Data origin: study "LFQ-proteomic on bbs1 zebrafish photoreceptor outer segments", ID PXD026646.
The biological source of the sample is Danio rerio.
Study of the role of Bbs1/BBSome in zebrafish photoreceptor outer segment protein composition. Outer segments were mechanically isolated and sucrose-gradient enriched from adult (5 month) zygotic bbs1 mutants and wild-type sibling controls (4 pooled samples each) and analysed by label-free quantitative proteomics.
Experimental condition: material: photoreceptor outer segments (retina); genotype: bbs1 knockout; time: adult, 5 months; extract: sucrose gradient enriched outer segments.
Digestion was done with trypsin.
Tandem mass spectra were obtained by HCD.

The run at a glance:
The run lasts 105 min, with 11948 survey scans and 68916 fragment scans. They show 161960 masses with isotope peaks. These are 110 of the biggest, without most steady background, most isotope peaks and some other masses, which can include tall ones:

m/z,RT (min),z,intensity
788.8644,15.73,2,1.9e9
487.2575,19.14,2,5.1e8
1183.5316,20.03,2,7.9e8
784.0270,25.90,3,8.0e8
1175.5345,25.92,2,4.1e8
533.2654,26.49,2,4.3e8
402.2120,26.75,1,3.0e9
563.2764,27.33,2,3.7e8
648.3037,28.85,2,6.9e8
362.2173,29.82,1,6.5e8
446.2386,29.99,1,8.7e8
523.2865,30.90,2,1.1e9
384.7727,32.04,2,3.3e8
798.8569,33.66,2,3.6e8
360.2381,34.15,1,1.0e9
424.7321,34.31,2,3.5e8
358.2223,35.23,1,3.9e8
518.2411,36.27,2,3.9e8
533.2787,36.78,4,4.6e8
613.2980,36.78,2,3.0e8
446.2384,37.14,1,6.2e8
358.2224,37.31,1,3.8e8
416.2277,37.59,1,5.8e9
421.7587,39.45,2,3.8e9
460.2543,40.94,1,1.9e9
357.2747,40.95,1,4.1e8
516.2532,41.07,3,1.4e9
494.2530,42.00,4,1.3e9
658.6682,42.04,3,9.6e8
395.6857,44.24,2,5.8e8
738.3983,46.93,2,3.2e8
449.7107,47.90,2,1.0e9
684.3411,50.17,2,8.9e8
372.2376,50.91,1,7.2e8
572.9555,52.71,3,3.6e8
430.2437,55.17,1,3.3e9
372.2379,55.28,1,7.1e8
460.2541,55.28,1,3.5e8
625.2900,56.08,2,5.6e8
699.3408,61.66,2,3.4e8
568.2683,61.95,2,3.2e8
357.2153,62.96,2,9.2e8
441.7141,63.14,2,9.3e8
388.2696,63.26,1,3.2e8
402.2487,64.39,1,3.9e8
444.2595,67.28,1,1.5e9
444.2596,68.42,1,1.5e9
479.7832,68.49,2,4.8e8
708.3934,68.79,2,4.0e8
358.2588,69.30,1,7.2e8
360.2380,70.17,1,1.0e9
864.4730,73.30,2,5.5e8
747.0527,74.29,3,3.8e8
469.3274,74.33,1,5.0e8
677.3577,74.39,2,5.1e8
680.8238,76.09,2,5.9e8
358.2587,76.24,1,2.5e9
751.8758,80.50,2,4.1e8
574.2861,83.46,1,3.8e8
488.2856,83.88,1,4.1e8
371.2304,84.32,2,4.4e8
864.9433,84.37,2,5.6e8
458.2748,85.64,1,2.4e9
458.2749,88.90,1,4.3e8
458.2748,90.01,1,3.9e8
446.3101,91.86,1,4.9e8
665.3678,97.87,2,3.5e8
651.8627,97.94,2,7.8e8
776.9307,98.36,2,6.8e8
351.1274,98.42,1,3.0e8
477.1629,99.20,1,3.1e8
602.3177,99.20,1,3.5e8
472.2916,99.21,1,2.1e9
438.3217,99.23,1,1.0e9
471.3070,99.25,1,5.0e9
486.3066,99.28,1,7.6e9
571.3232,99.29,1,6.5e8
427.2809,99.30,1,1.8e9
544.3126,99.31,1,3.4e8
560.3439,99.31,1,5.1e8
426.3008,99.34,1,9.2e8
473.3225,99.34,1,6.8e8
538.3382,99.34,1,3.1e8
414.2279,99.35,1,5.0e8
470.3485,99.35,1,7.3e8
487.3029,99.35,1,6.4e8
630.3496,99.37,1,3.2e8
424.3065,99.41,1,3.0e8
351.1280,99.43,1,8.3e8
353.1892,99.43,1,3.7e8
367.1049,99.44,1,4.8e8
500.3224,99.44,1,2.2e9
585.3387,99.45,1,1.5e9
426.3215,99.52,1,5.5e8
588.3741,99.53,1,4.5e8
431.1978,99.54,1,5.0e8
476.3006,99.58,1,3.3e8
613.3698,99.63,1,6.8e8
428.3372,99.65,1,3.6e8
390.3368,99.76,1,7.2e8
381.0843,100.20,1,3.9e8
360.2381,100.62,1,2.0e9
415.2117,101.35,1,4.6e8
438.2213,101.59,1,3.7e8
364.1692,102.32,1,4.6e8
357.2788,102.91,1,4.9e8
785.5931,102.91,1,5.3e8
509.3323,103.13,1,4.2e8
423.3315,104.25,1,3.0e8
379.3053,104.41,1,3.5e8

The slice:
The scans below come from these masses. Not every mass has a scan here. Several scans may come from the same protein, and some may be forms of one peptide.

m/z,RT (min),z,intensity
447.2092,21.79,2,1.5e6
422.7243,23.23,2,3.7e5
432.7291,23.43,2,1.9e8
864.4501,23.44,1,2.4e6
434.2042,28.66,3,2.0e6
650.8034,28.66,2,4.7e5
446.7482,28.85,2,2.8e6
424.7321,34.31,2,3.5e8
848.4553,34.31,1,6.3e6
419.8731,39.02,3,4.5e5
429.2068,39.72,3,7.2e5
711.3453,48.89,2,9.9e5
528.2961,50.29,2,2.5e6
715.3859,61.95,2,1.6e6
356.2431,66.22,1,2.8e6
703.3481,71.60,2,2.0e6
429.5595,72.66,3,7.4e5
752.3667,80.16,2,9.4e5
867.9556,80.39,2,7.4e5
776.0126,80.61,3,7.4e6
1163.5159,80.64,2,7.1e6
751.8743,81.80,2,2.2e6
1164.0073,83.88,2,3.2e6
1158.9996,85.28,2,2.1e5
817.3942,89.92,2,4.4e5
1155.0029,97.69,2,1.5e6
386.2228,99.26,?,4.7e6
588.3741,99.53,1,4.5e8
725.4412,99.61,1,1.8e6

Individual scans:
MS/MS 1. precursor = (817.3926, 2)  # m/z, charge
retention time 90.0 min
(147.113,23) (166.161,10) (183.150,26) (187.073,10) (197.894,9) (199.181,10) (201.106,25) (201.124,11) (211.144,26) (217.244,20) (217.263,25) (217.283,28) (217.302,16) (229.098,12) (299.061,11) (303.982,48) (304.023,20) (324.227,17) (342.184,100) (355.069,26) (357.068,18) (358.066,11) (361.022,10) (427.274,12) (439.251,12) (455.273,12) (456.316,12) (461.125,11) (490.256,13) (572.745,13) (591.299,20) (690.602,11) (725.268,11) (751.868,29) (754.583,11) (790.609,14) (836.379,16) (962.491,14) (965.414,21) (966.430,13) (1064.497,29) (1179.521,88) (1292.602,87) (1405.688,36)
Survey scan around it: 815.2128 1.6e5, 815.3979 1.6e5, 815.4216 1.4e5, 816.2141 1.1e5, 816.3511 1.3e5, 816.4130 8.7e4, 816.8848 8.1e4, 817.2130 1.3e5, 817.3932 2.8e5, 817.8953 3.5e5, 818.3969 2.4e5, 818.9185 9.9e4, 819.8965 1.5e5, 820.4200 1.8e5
Proposed peptide: MPIIDVENMTDLDK
Estimated confidence: near certain, 99%
Other candidates: n/a
Assignments:
m/z 342.18: b3
m/z 1179.52: y10
m/z 1292.60: y11
m/z 1405.69: y12
m/z 1064.50: y9
m/z 751.87: y13++
m/z 211.14: int PI
m/z 183.15: int PI-CO
m/z 201.11: a2
m/z 147.11: y1
m/z 965.41: y8
m/z 591.30: y5
m/z 324.23: int PII
m/z 836.38: y7
m/z 490.26: y4
m/z 427.27: a4
m/z 229.10: b2
m/z 455.27: b4

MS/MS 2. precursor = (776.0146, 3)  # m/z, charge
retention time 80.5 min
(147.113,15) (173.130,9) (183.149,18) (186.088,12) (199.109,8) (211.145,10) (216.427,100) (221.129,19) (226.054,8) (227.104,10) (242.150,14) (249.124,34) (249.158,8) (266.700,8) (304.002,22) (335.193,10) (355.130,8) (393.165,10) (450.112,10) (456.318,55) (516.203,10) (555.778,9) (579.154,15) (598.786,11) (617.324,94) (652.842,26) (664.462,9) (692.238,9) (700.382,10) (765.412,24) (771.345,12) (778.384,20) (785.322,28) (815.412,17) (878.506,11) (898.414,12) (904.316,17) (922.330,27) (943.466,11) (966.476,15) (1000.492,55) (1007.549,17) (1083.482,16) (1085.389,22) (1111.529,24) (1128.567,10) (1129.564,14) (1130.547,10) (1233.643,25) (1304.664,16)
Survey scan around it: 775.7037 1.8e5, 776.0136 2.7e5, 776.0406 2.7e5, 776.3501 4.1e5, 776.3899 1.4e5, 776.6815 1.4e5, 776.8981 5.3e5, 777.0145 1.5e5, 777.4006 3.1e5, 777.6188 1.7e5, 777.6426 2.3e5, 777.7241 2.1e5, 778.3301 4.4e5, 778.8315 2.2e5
Proposed peptide: C[Carbamidomethyl]C[Carbamidomethyl]EEITEYIQGGADEDPLVK
Estimated confidence: near certain, 99%
Other candidates: n/a
Assignments:
m/z 456.32: y4
m/z 1000.49: y10
m/z 922.33: b7
m/z 1111.53: y11-NH3
m/z 1085.39: b8
m/z 904.32: b7-H2O
m/z 815.41: y7
m/z 1083.48: y19++
m/z 579.15: b4
m/z 147.11: y1
m/z 1129.56: y11 isotope
m/z 186.09: int GGA
m/z 943.47: y9
m/z 700.38: y6
m/z 1128.57: y11
m/z 450.11: b3
m/z 692.24: b5
m/z 555.78: y11-H2O++
Another precursor seems to contribute: TFAPEEISAM[Oxidation]VLTK [z=2] - b2 249.12, y7 765.41, y8 878.51, y9 1007.55, y11 1233.64

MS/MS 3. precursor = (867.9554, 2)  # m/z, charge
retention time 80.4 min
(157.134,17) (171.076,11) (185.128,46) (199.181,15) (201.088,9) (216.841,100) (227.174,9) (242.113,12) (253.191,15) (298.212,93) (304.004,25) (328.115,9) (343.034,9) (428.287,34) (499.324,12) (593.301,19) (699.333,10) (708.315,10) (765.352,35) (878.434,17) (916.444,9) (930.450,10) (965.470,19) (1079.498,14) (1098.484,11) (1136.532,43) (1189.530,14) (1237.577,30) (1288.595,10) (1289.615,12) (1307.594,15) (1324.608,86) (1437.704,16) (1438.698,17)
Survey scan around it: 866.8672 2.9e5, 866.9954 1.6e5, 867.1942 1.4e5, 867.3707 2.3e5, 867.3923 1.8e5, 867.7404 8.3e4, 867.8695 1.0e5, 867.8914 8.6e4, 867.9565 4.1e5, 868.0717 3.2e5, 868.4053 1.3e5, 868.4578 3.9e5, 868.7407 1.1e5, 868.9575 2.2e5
Proposed peptide: ALLISTGNSLGDAEFAR
Estimated confidence: near certain, 99%
Other candidates: n/a
Assignments:
m/z 298.21: b3
m/z 1324.61: y13
m/z 185.13: b2
m/z 1136.53: y11
m/z 765.35: y7
m/z 1237.58: y12
m/z 965.47: y9
m/z 593.30: y5
m/z 878.43: y8
m/z 157.13: a2
m/z 1438.70: y14 isotope
m/z 1437.70: y14
m/z 1307.59: y13-NH3
m/z 199.18: int LL-CO
m/z 1079.50: y10
m/z 201.09: int AE
m/z 227.17: int LL

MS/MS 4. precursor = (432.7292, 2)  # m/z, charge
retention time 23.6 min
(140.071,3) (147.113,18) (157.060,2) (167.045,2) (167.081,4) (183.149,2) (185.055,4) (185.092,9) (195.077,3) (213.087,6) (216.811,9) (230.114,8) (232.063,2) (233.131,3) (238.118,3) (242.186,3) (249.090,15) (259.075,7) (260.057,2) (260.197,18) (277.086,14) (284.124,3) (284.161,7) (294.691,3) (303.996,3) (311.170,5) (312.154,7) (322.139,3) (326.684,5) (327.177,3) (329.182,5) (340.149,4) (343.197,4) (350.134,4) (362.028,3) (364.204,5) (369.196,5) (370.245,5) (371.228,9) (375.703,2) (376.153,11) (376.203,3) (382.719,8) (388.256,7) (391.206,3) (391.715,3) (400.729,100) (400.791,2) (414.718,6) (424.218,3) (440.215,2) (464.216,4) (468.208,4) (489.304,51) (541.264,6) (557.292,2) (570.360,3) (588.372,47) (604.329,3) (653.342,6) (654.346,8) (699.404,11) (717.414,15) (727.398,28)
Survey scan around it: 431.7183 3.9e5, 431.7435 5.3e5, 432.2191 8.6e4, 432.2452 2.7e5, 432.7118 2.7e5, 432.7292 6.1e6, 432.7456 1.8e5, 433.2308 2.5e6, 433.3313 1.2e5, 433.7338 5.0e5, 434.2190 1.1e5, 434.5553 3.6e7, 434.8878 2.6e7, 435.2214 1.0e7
Proposed peptide: M[Oxidation]EVTQLK
Estimated confidence: near certain, 99%
Other candidates: n/a
Assignments:
m/z 400.73: precursor-CH4SO++
m/z 489.30: y4
m/z 588.37: y5
m/z 260.20: y2
m/z 147.11: y1
m/z 717.41: y6
m/z 249.09: a2
m/z 277.09: b2
m/z 376.15: b3
m/z 699.40: y6-H2O
m/z 371.23: y3-NH3
m/z 230.11: int TQ
m/z 654.35: b6-CH4SO
m/z 312.15: b3-CH4SO
m/z 259.08: b2-H2O
m/z 388.26: y3
m/z 541.26: b5-CH4SO
m/z 213.09: b2-CH4SO
m/z 311.17: int VTQ-H2O
m/z 329.18: int VTQ
m/z 370.25: y3-H2O
m/z 343.20: int TQL
m/z 424.22: precursor-NH3++
m/z 242.19: y2-H2O
m/z 570.36: y5-H2O
m/z 294.69: y5++

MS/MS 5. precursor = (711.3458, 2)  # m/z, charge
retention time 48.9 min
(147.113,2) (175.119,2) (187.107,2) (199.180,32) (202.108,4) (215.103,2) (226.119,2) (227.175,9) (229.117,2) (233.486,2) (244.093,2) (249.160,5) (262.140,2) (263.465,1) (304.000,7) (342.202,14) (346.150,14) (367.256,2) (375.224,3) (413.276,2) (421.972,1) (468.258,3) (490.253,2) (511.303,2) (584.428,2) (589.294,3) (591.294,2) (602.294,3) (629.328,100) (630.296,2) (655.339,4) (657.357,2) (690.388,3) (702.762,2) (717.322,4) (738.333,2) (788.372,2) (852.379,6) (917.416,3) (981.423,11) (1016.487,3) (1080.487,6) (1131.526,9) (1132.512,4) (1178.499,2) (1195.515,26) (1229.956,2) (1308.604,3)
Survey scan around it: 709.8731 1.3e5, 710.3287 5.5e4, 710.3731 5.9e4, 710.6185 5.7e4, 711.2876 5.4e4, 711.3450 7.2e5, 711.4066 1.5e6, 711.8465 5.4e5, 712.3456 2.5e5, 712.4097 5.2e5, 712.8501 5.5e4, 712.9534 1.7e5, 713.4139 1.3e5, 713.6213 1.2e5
Relative to scan 1, the neutral mass is about 212.09 Da lighter. Shared peaks include scan 1's y1, y4 and y5. Moved by the same mass: that scan's y11 to 1080.49 (y9 here).
Proposed peptide: IIDVENM[Oxidation]TDLDK
Estimated confidence: near certain, 99%
Other candidates: n/a
Assignments:
m/z 199.18: a2
m/z 1195.52: y10
m/z 342.20: b3
m/z 981.42: y8
m/z 227.18: b2
m/z 852.38: y7
m/z 1080.49: y9
m/z 917.42: y8-CH4SO
m/z 375.22: y3
m/z 1016.49: y9-CH4SO
m/z 1308.60: y11
m/z 591.29: y5
m/z 147.11: y1
m/z 490.25: y4
m/z 1178.50: y10-NH3
m/z 738.33: y6
m/z 262.14: y2

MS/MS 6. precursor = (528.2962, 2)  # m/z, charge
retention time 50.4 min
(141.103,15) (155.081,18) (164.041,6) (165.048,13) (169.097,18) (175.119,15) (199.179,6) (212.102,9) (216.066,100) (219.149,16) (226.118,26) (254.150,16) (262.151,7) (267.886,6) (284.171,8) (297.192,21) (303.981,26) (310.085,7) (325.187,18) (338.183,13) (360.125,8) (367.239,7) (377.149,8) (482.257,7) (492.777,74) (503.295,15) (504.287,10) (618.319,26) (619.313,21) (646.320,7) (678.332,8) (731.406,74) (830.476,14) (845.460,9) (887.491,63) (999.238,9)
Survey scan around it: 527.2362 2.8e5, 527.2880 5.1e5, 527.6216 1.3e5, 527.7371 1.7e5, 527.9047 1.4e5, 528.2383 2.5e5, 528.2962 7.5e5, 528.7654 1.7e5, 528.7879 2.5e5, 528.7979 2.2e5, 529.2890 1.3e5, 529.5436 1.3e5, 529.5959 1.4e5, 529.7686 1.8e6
Proposed peptide: APGVLDQISR
Estimated confidence: near certain, 99%
Other candidates: n/a
Assignments:
m/z 731.41: y6
m/z 492.78: y9++
m/z 887.49: y8
m/z 618.32: y5
m/z 226.12: b3
m/z 297.19: a4
m/z 169.10: b2
m/z 325.19: b4
m/z 155.08: int PG
m/z 254.15: int PGV
m/z 175.12: y1
m/z 503.30: y4
m/z 141.10: a2
m/z 830.48: y7
m/z 262.15: y2

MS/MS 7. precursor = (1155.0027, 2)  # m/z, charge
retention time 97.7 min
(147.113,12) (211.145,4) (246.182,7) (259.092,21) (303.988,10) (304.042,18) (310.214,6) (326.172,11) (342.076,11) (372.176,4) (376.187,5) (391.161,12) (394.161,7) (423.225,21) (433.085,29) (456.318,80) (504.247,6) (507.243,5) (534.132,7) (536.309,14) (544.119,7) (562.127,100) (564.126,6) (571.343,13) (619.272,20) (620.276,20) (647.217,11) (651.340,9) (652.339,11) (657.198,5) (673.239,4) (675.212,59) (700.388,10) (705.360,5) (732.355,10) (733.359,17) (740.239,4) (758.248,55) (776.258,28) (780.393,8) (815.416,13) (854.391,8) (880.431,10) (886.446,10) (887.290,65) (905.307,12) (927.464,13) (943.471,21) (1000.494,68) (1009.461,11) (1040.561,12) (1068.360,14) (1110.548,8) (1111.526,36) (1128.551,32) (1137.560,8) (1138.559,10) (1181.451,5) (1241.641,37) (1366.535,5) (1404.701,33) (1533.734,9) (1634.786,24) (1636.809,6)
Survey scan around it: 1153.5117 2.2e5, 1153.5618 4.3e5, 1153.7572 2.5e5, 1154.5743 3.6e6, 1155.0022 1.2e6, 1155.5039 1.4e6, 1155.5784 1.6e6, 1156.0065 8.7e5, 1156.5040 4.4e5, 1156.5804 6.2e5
Against scan 2, this peptide measures about 17.03 Da lighter. Shared peaks include that scan's y1, y4, y6, y7, y9, y10 and y11. Shifted by that mass: scan 2's b3 to 433.09, b4 to 562.13, b5 to 675.21, b7 to 905.31, b8 to 1068.36.
Proposed peptide: C[Pyro-carbamidomethyl]C[Carbamidomethyl]EEITEYIQGGADEDPLVK
Estimated confidence: very likely, 90%
Other candidates: n/a
Assignments:
m/z 562.13: b4
m/z 456.32: y4
m/z 1000.49: y10
m/z 887.29: b7-H2O
m/z 675.21: b5
m/z 758.25: b6-H2O
m/z 1241.64: y12
m/z 1111.53: y11-NH3
m/z 1404.70: y13
m/z 1128.55: y11
m/z 433.09: b3
m/z 776.26: b6
m/z 1634.79: y15
m/z 943.47: y9
m/z 259.09: int EE
m/z 304.04: b2
m/z 1068.36: b8
m/z 815.42: y7
m/z 571.34: y5
m/z 147.11: y1
m/z 905.31: b7
m/z 647.22: a5
m/z 326.17: int DPL
m/z 700.39: y6
m/z 886.45: y8
m/z 1533.73: y14
m/z 1110.55: y11-H2O
m/z 246.18: y2
m/z 394.16: int TEY
m/z 534.13: a4
m/z 544.12: b4-H2O
m/z 310.21: int PLV
m/z 1366.54: b11
m/z 1181.45: b9
m/z 507.24: int ITEY
m/z 657.20: b5-H2O
m/z 372.18: int EEI
m/z 211.15: int PL

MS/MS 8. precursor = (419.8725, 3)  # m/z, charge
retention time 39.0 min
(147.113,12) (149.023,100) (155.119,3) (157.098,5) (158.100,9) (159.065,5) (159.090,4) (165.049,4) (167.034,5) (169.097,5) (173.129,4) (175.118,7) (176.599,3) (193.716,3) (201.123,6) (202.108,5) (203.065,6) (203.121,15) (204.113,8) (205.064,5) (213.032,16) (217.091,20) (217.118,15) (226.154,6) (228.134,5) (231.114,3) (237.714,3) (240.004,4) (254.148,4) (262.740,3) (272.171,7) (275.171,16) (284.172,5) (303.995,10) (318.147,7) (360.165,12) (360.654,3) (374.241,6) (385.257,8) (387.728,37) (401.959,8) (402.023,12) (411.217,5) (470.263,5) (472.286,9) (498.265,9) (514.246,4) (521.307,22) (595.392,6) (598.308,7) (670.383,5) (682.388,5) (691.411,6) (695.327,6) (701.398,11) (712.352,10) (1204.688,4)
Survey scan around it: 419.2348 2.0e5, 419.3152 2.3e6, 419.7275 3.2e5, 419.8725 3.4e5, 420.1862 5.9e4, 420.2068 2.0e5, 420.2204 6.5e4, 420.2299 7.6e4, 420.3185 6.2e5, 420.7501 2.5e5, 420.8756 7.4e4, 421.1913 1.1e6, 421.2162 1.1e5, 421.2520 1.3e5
Proposed peptide: MVSDINGAWHK
Estimated confidence: very likely, 90%
Other candidates: n/a
Assignments:
m/z 203.12: a2
m/z 147.11: y1
m/z 712.35: y6
m/z 598.31: y5
m/z 318.15: b3
m/z 695.33: y6-NH3
m/z 284.17: y2
m/z 514.25: y9++
m/z 159.09: imm(W)
m/z 231.11: b2

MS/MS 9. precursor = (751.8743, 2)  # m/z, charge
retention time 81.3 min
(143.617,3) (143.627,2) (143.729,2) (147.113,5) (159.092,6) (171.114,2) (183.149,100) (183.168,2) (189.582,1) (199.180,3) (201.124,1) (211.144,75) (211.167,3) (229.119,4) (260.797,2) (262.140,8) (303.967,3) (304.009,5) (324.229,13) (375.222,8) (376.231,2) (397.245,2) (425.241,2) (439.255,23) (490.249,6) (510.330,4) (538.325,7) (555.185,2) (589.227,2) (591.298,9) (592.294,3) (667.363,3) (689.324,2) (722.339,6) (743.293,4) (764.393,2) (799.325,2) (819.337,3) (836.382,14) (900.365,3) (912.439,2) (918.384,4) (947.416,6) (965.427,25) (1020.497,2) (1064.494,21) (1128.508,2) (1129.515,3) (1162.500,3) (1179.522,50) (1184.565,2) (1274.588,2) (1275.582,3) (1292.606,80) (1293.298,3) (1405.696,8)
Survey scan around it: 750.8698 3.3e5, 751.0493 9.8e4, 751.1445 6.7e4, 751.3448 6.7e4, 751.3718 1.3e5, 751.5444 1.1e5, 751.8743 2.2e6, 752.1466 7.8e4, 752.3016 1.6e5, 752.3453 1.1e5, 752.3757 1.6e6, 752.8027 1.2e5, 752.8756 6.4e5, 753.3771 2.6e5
Against scan 1, this peptide measures about 131.04 Da lighter. Recurring here: that scan's y4, y5, y7, y8, y9, y10, y11 and y12. Moved by the same mass: scan 1's b3 to 211.14 (b2 here), b4 to 324.23 (b3 here).
Proposed peptide: PIIDVENMTDLDK
Estimated confidence: near certain, 99%
Other candidates: n/a
Assignments:
m/z 183.15: a2
m/z 1292.61: y11
m/z 211.14: b2
m/z 1179.52: y10
m/z 965.43: y8
m/z 439.26: b4
m/z 1064.49: y9
m/z 836.38: y7
m/z 324.23: b3
m/z 591.30: y5
m/z 1405.70: y12
m/z 262.14: y2
m/z 375.22: y3
m/z 538.33: b5
m/z 490.25: y4
m/z 722.34: y6
m/z 947.42: y8-H2O
m/z 147.11: y1
m/z 510.33: a5
m/z 229.12: int ID
m/z 667.36: b6
m/z 1275.58: y11-NH3
m/z 1162.50: y10-NH3
m/z 1274.59: y11-H2O
m/z 201.12: int ID-CO

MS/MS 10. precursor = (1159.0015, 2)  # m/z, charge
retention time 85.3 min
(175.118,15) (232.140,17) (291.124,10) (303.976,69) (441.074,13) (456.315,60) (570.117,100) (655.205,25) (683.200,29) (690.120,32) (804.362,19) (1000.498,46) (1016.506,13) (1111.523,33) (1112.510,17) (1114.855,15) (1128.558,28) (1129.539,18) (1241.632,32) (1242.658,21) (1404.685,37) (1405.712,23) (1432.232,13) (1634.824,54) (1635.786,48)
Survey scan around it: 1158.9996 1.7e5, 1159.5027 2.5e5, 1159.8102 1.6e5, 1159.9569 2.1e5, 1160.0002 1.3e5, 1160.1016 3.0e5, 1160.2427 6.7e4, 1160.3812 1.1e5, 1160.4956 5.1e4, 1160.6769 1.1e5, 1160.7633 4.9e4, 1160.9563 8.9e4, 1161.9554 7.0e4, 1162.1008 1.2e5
Proposed peptide: C[Trioxidation]C[Carbamidomethyl]EEITEYIQGGADEDPLVK
Estimated confidence: toss-up, 40%
Other candidates: n/a
Assignments:
m/z 570.12: b4
m/z 456.32: y4
m/z 1000.50: y10
m/z 1404.69: y13
m/z 1111.52: y11-NH3
m/z 1241.63: y12
m/z 683.20: b5
m/z 1128.56: y11
m/z 655.21: a5
m/z 441.07: b3

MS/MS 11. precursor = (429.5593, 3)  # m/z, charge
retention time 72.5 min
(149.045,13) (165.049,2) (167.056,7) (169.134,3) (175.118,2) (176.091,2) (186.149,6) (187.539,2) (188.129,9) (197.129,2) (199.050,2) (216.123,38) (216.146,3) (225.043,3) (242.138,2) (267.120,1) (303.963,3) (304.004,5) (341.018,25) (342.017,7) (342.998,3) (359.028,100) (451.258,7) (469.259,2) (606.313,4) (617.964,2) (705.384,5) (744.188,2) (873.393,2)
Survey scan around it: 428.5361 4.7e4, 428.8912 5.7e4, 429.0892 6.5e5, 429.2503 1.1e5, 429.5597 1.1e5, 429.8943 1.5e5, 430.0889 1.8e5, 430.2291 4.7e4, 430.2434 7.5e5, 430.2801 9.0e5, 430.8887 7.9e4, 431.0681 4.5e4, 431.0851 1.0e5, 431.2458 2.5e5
Proposed peptide: GDVNPVVHFFR
Estimated confidence: very likely, 90%
Other candidates: n/a
Assignments:
m/z 451.26: y7++
m/z 705.38: y5
m/z 606.31: y4
m/z 469.26: y3
m/z 175.12: y1

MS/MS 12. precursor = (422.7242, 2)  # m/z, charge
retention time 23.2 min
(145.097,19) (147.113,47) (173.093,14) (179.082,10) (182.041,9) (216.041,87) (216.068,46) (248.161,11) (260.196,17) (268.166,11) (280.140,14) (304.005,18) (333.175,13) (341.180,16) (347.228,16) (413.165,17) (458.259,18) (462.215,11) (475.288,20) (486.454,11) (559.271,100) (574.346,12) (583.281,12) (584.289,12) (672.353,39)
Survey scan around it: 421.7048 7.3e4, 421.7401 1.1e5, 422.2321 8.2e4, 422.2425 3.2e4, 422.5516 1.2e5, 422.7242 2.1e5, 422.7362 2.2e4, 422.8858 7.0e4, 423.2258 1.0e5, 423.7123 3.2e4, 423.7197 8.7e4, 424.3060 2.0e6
Proposed peptide: ATLPEADK
Estimated confidence: near certain, 99%
Other candidates: n/a
Assignments:
m/z 559.27: y5
m/z 147.11: y1
m/z 672.35: y6
m/z 145.10: a2
m/z 413.17: int PEAD
m/z 280.14: y5++
m/z 173.09: b2
m/z 333.18: y3
m/z 268.17: b3-H2O
m/z 462.22: y4

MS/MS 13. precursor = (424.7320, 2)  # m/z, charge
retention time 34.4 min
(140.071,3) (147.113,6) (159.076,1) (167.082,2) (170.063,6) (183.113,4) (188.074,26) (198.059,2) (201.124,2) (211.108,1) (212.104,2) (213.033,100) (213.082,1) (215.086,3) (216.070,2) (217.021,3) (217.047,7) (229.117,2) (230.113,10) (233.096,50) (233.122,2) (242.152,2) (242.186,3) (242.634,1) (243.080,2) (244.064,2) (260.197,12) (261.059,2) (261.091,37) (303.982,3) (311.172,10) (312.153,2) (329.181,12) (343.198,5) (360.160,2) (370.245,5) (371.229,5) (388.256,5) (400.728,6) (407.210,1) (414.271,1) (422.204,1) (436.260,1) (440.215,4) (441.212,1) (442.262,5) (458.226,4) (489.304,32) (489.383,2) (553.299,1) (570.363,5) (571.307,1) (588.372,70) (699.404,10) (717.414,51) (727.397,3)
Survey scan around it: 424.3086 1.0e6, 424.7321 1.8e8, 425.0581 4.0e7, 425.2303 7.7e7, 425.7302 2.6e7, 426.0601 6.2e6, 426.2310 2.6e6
Compared with scan 4, the neutral mass is about 15.99 Da lighter. Shared peaks include that scan's y1, y2, y3, y4, y5 and y6. Moved by the same mass: scan 4's b2 to 261.09, b3 to 360.16.
Proposed peptide: MEVTQLK
Estimated confidence: near certain, 99%
Other candidates: n/a
Assignments:
m/z 588.37: y5
m/z 717.41: y6
m/z 233.10: a2
m/z 261.09: b2
m/z 489.30: y4
m/z 260.20: y2
m/z 329.18: int VTQ
m/z 230.11: int TQ
m/z 311.17: int VTQ-H2O
m/z 699.40: y6-H2O
m/z 147.11: y1
m/z 388.26: y3
m/z 570.36: y5-H2O
m/z 370.25: y3-H2O
m/z 371.23: y3-NH3
m/z 343.20: int TQL
m/z 183.11: int VT-H2O
m/z 458.23: int EVTQ
m/z 242.19: y2-H2O
m/z 212.10: int TQ-H2O
m/z 201.12: int VT
m/z 360.16: b3
m/z 229.12: int EV
m/z 243.08: b2-H2O
m/z 242.15: int QL
m/z 211.11: int EV-H2O

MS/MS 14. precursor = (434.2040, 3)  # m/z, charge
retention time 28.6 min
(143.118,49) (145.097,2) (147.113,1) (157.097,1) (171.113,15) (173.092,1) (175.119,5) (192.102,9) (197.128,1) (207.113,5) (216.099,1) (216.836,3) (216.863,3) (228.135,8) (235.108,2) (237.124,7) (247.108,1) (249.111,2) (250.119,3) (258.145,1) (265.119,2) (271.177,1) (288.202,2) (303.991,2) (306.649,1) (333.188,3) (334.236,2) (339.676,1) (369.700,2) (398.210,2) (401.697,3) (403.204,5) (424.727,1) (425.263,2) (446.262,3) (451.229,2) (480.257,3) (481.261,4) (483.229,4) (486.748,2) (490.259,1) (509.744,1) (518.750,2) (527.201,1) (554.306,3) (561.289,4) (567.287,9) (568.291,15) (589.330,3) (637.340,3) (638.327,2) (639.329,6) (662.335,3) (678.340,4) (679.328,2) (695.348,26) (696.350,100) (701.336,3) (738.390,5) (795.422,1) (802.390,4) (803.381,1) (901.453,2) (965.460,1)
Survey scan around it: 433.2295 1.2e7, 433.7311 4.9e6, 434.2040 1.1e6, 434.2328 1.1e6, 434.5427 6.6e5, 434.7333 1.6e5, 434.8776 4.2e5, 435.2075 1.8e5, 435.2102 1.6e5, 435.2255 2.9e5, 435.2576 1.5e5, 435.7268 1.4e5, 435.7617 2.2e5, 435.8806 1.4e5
Proposed peptide: YTAYTM[Oxidation]EHLR
Estimated confidence: very likely, 90%
Other candidates: n/a
Assignments:
m/z 237.12: a2
m/z 738.39: y6-CH4SO
m/z 175.12: y1
m/z 802.39: y6
m/z 483.23: y7++
m/z 554.31: y4
m/z 401.70: y6++
m/z 637.34: y5-CH4SO
m/z 701.34: y5
m/z 518.75: y8++
m/z 265.12: b2
m/z 288.20: y2
m/z 901.45: y7-CH4SO
m/z 369.70: y6-CH4SO++
m/z 486.75: y8-CH4SO++
m/z 451.23: y7-CH4SO++
m/z 425.26: y3
m/z 247.11: b2-H2O
m/z 965.46: y7
m/z 271.18: y2-NH3
m/z 509.74: y8-H2O++

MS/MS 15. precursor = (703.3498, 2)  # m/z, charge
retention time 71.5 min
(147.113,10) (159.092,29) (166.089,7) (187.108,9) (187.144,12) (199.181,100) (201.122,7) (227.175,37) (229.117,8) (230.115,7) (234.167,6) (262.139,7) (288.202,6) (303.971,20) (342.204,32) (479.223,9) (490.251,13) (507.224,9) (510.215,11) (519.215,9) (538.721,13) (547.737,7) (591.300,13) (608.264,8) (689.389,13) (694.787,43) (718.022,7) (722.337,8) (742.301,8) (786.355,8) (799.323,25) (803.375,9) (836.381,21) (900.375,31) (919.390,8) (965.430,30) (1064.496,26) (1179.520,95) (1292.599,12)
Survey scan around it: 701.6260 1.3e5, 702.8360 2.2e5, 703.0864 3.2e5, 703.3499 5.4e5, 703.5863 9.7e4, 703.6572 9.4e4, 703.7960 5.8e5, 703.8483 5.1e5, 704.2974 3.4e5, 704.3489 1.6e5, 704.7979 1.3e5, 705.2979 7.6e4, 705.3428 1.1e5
Relative to scan 5, this peptide measures about 15.99 Da lighter. Shared peaks include that scan's b2, b3, y1, y2, y4 and y5. Shifted by that mass: scan 5's y6 to 722.34, y7 to 836.38, y8 to 965.43, y9 to 1064.50, y10 to 1179.52.
Proposed peptide: IIDVENMTDLDK
Estimated confidence: near certain, 99%
Other candidates: n/a
Assignments:
m/z 199.18: a2
m/z 1179.52: y10
m/z 227.18: b2
m/z 342.20: b3
m/z 965.43: y8
m/z 1064.50: y9
m/z 836.38: y7
m/z 591.30: y5
m/z 490.25: y4
m/z 1292.60: y11
m/z 147.11: y1
m/z 229.12: int ID
m/z 722.34: y6
m/z 201.12: int ID-CO
m/z 262.14: y2

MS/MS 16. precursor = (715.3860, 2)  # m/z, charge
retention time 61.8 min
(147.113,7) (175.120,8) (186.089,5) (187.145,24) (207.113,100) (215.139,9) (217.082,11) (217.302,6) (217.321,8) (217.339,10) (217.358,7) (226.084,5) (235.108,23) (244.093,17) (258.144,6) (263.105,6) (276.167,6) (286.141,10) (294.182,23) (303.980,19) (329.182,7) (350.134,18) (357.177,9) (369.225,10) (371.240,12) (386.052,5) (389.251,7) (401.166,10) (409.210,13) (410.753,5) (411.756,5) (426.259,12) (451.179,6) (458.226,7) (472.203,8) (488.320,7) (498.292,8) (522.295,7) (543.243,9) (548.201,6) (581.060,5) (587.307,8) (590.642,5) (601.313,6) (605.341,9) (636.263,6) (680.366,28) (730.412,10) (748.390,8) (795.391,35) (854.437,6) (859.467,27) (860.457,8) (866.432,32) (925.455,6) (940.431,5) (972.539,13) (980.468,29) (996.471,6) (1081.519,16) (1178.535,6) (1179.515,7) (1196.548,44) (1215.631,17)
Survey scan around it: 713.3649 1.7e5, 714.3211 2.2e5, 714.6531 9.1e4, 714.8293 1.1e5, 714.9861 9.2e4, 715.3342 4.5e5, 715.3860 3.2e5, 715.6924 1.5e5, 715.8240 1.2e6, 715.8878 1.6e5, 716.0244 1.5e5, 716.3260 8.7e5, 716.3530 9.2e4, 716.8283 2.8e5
Proposed peptide: TINEIENQVLTR
Estimated confidence: near certain, 99%
Other candidates: n/a
Assignments:
m/z 859.47: y7
m/z 187.15: a2
m/z 1215.63: y10
m/z 972.54: y8
m/z 371.24: y3-H2O
m/z 730.41: y6
m/z 215.14: b2
m/z 175.12: y1
m/z 329.18: b3
m/z 458.23: b4
m/z 389.25: y3
m/z 488.32: y4
m/z 276.17: y2
Another precursor seems to contribute: SFDTNADGTLDFK [z=2] - y1 147.11, b2 235.11, y2 294.18, b3 350.13, y3 409.21, b4 451.18, y4 522.30, b6 636.26, y6 680.37, y7 795.39, y8 866.43, y9 980.47, y10 1081.52, y11 1196.55

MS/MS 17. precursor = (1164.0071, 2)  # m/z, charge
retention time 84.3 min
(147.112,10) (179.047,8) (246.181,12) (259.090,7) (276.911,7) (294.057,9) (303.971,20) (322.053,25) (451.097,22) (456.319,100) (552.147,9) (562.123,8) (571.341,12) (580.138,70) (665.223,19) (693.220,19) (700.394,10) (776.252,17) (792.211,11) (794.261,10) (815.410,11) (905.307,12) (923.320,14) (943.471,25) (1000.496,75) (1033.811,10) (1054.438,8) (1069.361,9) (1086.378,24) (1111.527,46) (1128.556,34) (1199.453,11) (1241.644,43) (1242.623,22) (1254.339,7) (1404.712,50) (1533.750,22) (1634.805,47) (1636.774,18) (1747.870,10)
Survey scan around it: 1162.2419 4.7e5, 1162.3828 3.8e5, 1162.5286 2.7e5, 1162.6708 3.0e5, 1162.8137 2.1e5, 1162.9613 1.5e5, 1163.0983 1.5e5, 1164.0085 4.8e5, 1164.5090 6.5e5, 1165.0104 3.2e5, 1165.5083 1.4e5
Proposed peptide: C[Carbamidomethyl]C[Carbamidomethyl]EEITEYIQGGADEDPLVK via the M+1 peak
Estimated confidence: very likely, 90%
Other candidates: n/a
Assignments:
m/z 456.32: y4
m/z 1000.50: y10
m/z 1404.71: y13
m/z 1634.81: y15
m/z 1111.53: y11-NH3
m/z 1241.64: y12
m/z 1128.56: y11
m/z 943.47: y9
m/z 1533.75: y14
m/z 246.18: y2
m/z 571.34: y5
m/z 815.41: y7
m/z 147.11: y1
m/z 1747.87: y16
m/z 700.39: y6

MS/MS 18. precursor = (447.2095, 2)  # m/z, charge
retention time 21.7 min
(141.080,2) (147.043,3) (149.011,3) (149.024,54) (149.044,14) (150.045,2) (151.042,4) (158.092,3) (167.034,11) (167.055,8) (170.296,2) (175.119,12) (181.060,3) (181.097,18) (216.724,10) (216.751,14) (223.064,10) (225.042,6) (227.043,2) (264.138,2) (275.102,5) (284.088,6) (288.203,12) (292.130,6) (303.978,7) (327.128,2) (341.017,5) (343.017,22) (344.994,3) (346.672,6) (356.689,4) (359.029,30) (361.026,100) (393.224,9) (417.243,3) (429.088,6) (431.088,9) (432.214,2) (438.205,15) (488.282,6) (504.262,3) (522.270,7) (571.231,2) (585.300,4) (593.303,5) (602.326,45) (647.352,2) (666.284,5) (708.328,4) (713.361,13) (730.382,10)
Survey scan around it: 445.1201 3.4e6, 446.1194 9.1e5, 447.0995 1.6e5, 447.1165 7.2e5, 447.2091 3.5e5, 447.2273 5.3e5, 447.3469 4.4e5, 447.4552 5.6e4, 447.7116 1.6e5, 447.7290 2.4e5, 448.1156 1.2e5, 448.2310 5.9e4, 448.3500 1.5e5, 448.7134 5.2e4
Proposed peptide: QGDAEFAR
Estimated confidence: very likely, 90%
Other candidates: n/a
Assignments:
m/z 438.21: precursor-H2O++
m/z 175.12: y1
m/z 393.22: y3
m/z 522.27: y4
m/z 284.09: b3-NH3
m/z 593.30: y5
m/z 708.33: y6
m/z 158.09: a2

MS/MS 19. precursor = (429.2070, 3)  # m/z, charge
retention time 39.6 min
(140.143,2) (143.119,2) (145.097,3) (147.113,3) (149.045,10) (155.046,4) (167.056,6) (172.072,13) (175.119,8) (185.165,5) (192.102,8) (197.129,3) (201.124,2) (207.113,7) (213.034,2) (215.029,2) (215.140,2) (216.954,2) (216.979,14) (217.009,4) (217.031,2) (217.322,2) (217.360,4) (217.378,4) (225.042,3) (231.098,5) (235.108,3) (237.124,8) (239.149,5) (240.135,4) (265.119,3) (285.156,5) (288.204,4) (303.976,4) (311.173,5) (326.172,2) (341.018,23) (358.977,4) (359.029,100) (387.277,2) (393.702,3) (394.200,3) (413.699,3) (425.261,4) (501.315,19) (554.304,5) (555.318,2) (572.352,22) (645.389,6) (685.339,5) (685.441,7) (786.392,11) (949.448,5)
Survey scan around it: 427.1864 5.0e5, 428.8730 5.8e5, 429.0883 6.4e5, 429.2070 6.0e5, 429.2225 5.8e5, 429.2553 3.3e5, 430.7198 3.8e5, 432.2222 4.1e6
Proposed peptide: YTAYTMEHLR via the M+1 peak
Estimated confidence: very likely, 90%
Other candidates: n/a
Assignments:
m/z 786.39: y6
m/z 237.12: a2
m/z 175.12: y1
m/z 685.34: y5
m/z 554.30: y4
m/z 949.45: y7
m/z 288.20: y2
m/z 425.26: y3
m/z 265.12: b2
m/z 394.20: y6++ isotope
m/z 393.70: y6++

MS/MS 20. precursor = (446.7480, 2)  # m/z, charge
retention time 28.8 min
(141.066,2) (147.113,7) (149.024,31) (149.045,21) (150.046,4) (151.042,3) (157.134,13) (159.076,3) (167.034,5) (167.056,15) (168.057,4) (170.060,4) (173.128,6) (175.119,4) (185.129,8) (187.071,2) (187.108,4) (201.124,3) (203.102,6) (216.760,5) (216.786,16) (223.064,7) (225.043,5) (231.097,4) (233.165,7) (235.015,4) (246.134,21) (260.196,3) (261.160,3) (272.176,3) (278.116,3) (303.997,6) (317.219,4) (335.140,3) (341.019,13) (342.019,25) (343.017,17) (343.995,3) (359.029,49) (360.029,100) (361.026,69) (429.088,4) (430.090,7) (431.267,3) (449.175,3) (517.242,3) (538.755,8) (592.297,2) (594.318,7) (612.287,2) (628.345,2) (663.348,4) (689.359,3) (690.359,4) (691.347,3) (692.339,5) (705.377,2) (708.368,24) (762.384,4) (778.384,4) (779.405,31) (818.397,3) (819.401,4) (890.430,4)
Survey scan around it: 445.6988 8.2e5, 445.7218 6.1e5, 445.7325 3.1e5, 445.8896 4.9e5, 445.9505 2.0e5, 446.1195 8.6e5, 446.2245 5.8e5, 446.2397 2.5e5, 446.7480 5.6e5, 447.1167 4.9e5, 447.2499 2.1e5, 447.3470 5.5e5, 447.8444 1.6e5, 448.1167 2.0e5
Proposed peptide: IANYNGIK
Estimated confidence: near certain, 99%
Other candidates: n/a
Assignments:
m/z 779.41: y7
m/z 708.37: y6
m/z 157.13: a2
m/z 185.13: b2
m/z 147.11: y1
m/z 762.38: y7-NH3
m/z 317.22: y3
m/z 691.35: y6-NH3
m/z 260.20: y2

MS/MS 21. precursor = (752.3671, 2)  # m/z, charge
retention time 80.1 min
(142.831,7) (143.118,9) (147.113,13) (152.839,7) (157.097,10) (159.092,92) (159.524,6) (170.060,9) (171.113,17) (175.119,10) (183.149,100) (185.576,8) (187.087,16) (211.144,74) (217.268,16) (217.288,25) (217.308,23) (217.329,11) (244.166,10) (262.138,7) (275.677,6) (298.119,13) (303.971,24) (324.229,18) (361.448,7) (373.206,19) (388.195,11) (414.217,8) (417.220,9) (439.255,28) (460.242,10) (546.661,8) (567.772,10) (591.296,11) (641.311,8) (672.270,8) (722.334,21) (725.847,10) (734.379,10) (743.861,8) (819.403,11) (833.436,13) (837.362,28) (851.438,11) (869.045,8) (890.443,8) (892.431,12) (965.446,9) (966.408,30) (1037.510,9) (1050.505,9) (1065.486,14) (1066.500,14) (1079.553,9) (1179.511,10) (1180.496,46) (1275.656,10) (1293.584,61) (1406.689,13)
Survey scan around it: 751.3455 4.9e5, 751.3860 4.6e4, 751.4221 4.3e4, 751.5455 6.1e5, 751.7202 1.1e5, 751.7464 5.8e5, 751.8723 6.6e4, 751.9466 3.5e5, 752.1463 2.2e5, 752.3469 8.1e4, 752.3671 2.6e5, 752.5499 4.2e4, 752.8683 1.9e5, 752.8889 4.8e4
Compared with scan 9, this peptide measures about 0.99 Da heavier. Shared peaks include scan 9's b2, b3, b4, y1, y2, y5 and y6. Shifted by that mass: that scan's y7 to 837.36, y8 to 966.41, y9 to 1065.49, y10 to 1180.50, y11 to 1293.58.
Proposed peptide: PIIDVEN[Deamidated]MTDLDK
Estimated confidence: near certain, 99%
Other candidates: n/a
Assignments:
m/z 183.15: a2
m/z 211.14: b2
m/z 1293.58: y11
m/z 1180.50: y10
m/z 966.41: y8
m/z 439.26: b4
m/z 837.36: y7
m/z 722.33: y6
m/z 324.23: b3
m/z 1065.49: y9
m/z 147.11: y1
m/z 1406.69: y12
m/z 591.30: y5
m/z 743.86: precursor-NH3++
m/z 262.14: y2

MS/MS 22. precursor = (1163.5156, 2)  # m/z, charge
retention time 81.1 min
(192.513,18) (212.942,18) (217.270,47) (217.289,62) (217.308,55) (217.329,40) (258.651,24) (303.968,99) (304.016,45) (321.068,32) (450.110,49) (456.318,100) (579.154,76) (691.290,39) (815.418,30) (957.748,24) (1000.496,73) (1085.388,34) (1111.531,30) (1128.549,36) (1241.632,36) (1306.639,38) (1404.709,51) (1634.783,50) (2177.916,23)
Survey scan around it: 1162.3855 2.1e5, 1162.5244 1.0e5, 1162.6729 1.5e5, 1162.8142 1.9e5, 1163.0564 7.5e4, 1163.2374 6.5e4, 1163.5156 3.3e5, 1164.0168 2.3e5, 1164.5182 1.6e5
The same neutral mass as scan 2, at another charge. Recurring here: that scan's b3, b4, b8, y4, y7, y10 and y11.
Proposed peptide: C[Carbamidomethyl]C[Carbamidomethyl]EEITEYIQGGADEDPLVK
Estimated confidence: near certain, 99%
Other candidates: n/a
Assignments:
m/z 456.32: y4
m/z 579.15: b4
m/z 1000.50: y10
m/z 1404.71: y13
m/z 1634.78: y15
m/z 450.11: b3
m/z 1241.63: y12
m/z 1128.55: y11
m/z 1085.39: b8
m/z 321.07: b2
m/z 1111.53: y11-NH3
m/z 815.42: y7

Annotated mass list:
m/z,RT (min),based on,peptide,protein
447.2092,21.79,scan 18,QGDAEFAR,a variant or close relative of actn4
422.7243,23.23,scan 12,ATLPEADK,a variant or close relative of actn4
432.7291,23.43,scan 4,M[Oxidation]EVTQLK,gngt1
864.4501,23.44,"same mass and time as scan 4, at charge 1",M[Oxidation]EVTQLK,gngt1
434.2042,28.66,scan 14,YTAYTM[Oxidation]EHLR,actn4
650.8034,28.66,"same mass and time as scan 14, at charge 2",YTAYTM[Oxidation]EHLR,actn4
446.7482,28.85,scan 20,IANYNGIK,actn4
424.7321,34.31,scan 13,MEVTQLK,gngt1
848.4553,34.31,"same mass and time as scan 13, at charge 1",MEVTQLK,gngt1
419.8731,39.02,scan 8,MVSDINGAWHK,actn4
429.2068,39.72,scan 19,YTAYTMEHLR via the M+1 peak,actn4
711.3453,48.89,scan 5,IIDVENM[Oxidation]TDLDK,gngt1
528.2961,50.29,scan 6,APGVLDQISR,mbpa
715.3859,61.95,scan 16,TINEIENQVLTR,actn4
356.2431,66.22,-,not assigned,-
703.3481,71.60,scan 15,IIDVENMTDLDK,gngt1
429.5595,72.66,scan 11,GDVNPVVHFFR,mbpa
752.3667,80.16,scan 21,PIIDVEN[Deamidated]MTDLDK,gngt1
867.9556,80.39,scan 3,ALLISTGNSLGDAEFAR,actn4
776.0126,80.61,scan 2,C[Carbamidomethyl]C[Carbamidomethyl]EEITEYIQGGADEDPLVK,gngt1
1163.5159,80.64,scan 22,C[Carbamidomethyl]C[Carbamidomethyl]EEITEYIQGGADEDPLVK,gngt1
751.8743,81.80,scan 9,PIIDVENMTDLDK,gngt1
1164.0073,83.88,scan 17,C[Carbamidomethyl]C[Carbamidomethyl]EEITEYIQGGADEDPLVK via the M+1 peak,gngt1
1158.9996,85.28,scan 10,C[Trioxidation]C[Carbamidomethyl]EEITEYIQGGADEDPLVK (only a guess),"gngt1, if the peptide is right"
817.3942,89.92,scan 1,MPIIDVENMTDLDK,gngt1
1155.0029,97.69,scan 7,C[Pyro-carbamidomethyl]C[Carbamidomethyl]EEITEYIQGGADEDPLVK,gngt1
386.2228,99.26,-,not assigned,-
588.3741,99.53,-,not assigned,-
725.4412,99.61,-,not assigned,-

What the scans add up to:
- Scans 1, 2, 4, 5, 7, 9, 13, 15, 17, 21 and 22: 5 peptides of Guanine nucleotide-binding protein subunit gamma (gngt1, Q6PBN9). These scans cover residues 1-14, 17-23 and 36-55 of its 73 residues. Scan 10 may belong here too.
- Scans 3, 8, 12, 14, 16, 18, 19 and 20: 7 peptides of Actinin, alpha 4 (actn4, A0A8M9QH30) or of its close relatives.
- Scans 6 and 11: 2 peptides of Myelin basic protein (mbpa, F8W3V8). These scans cover residues 20-29 and 63-73 of its 107 residues.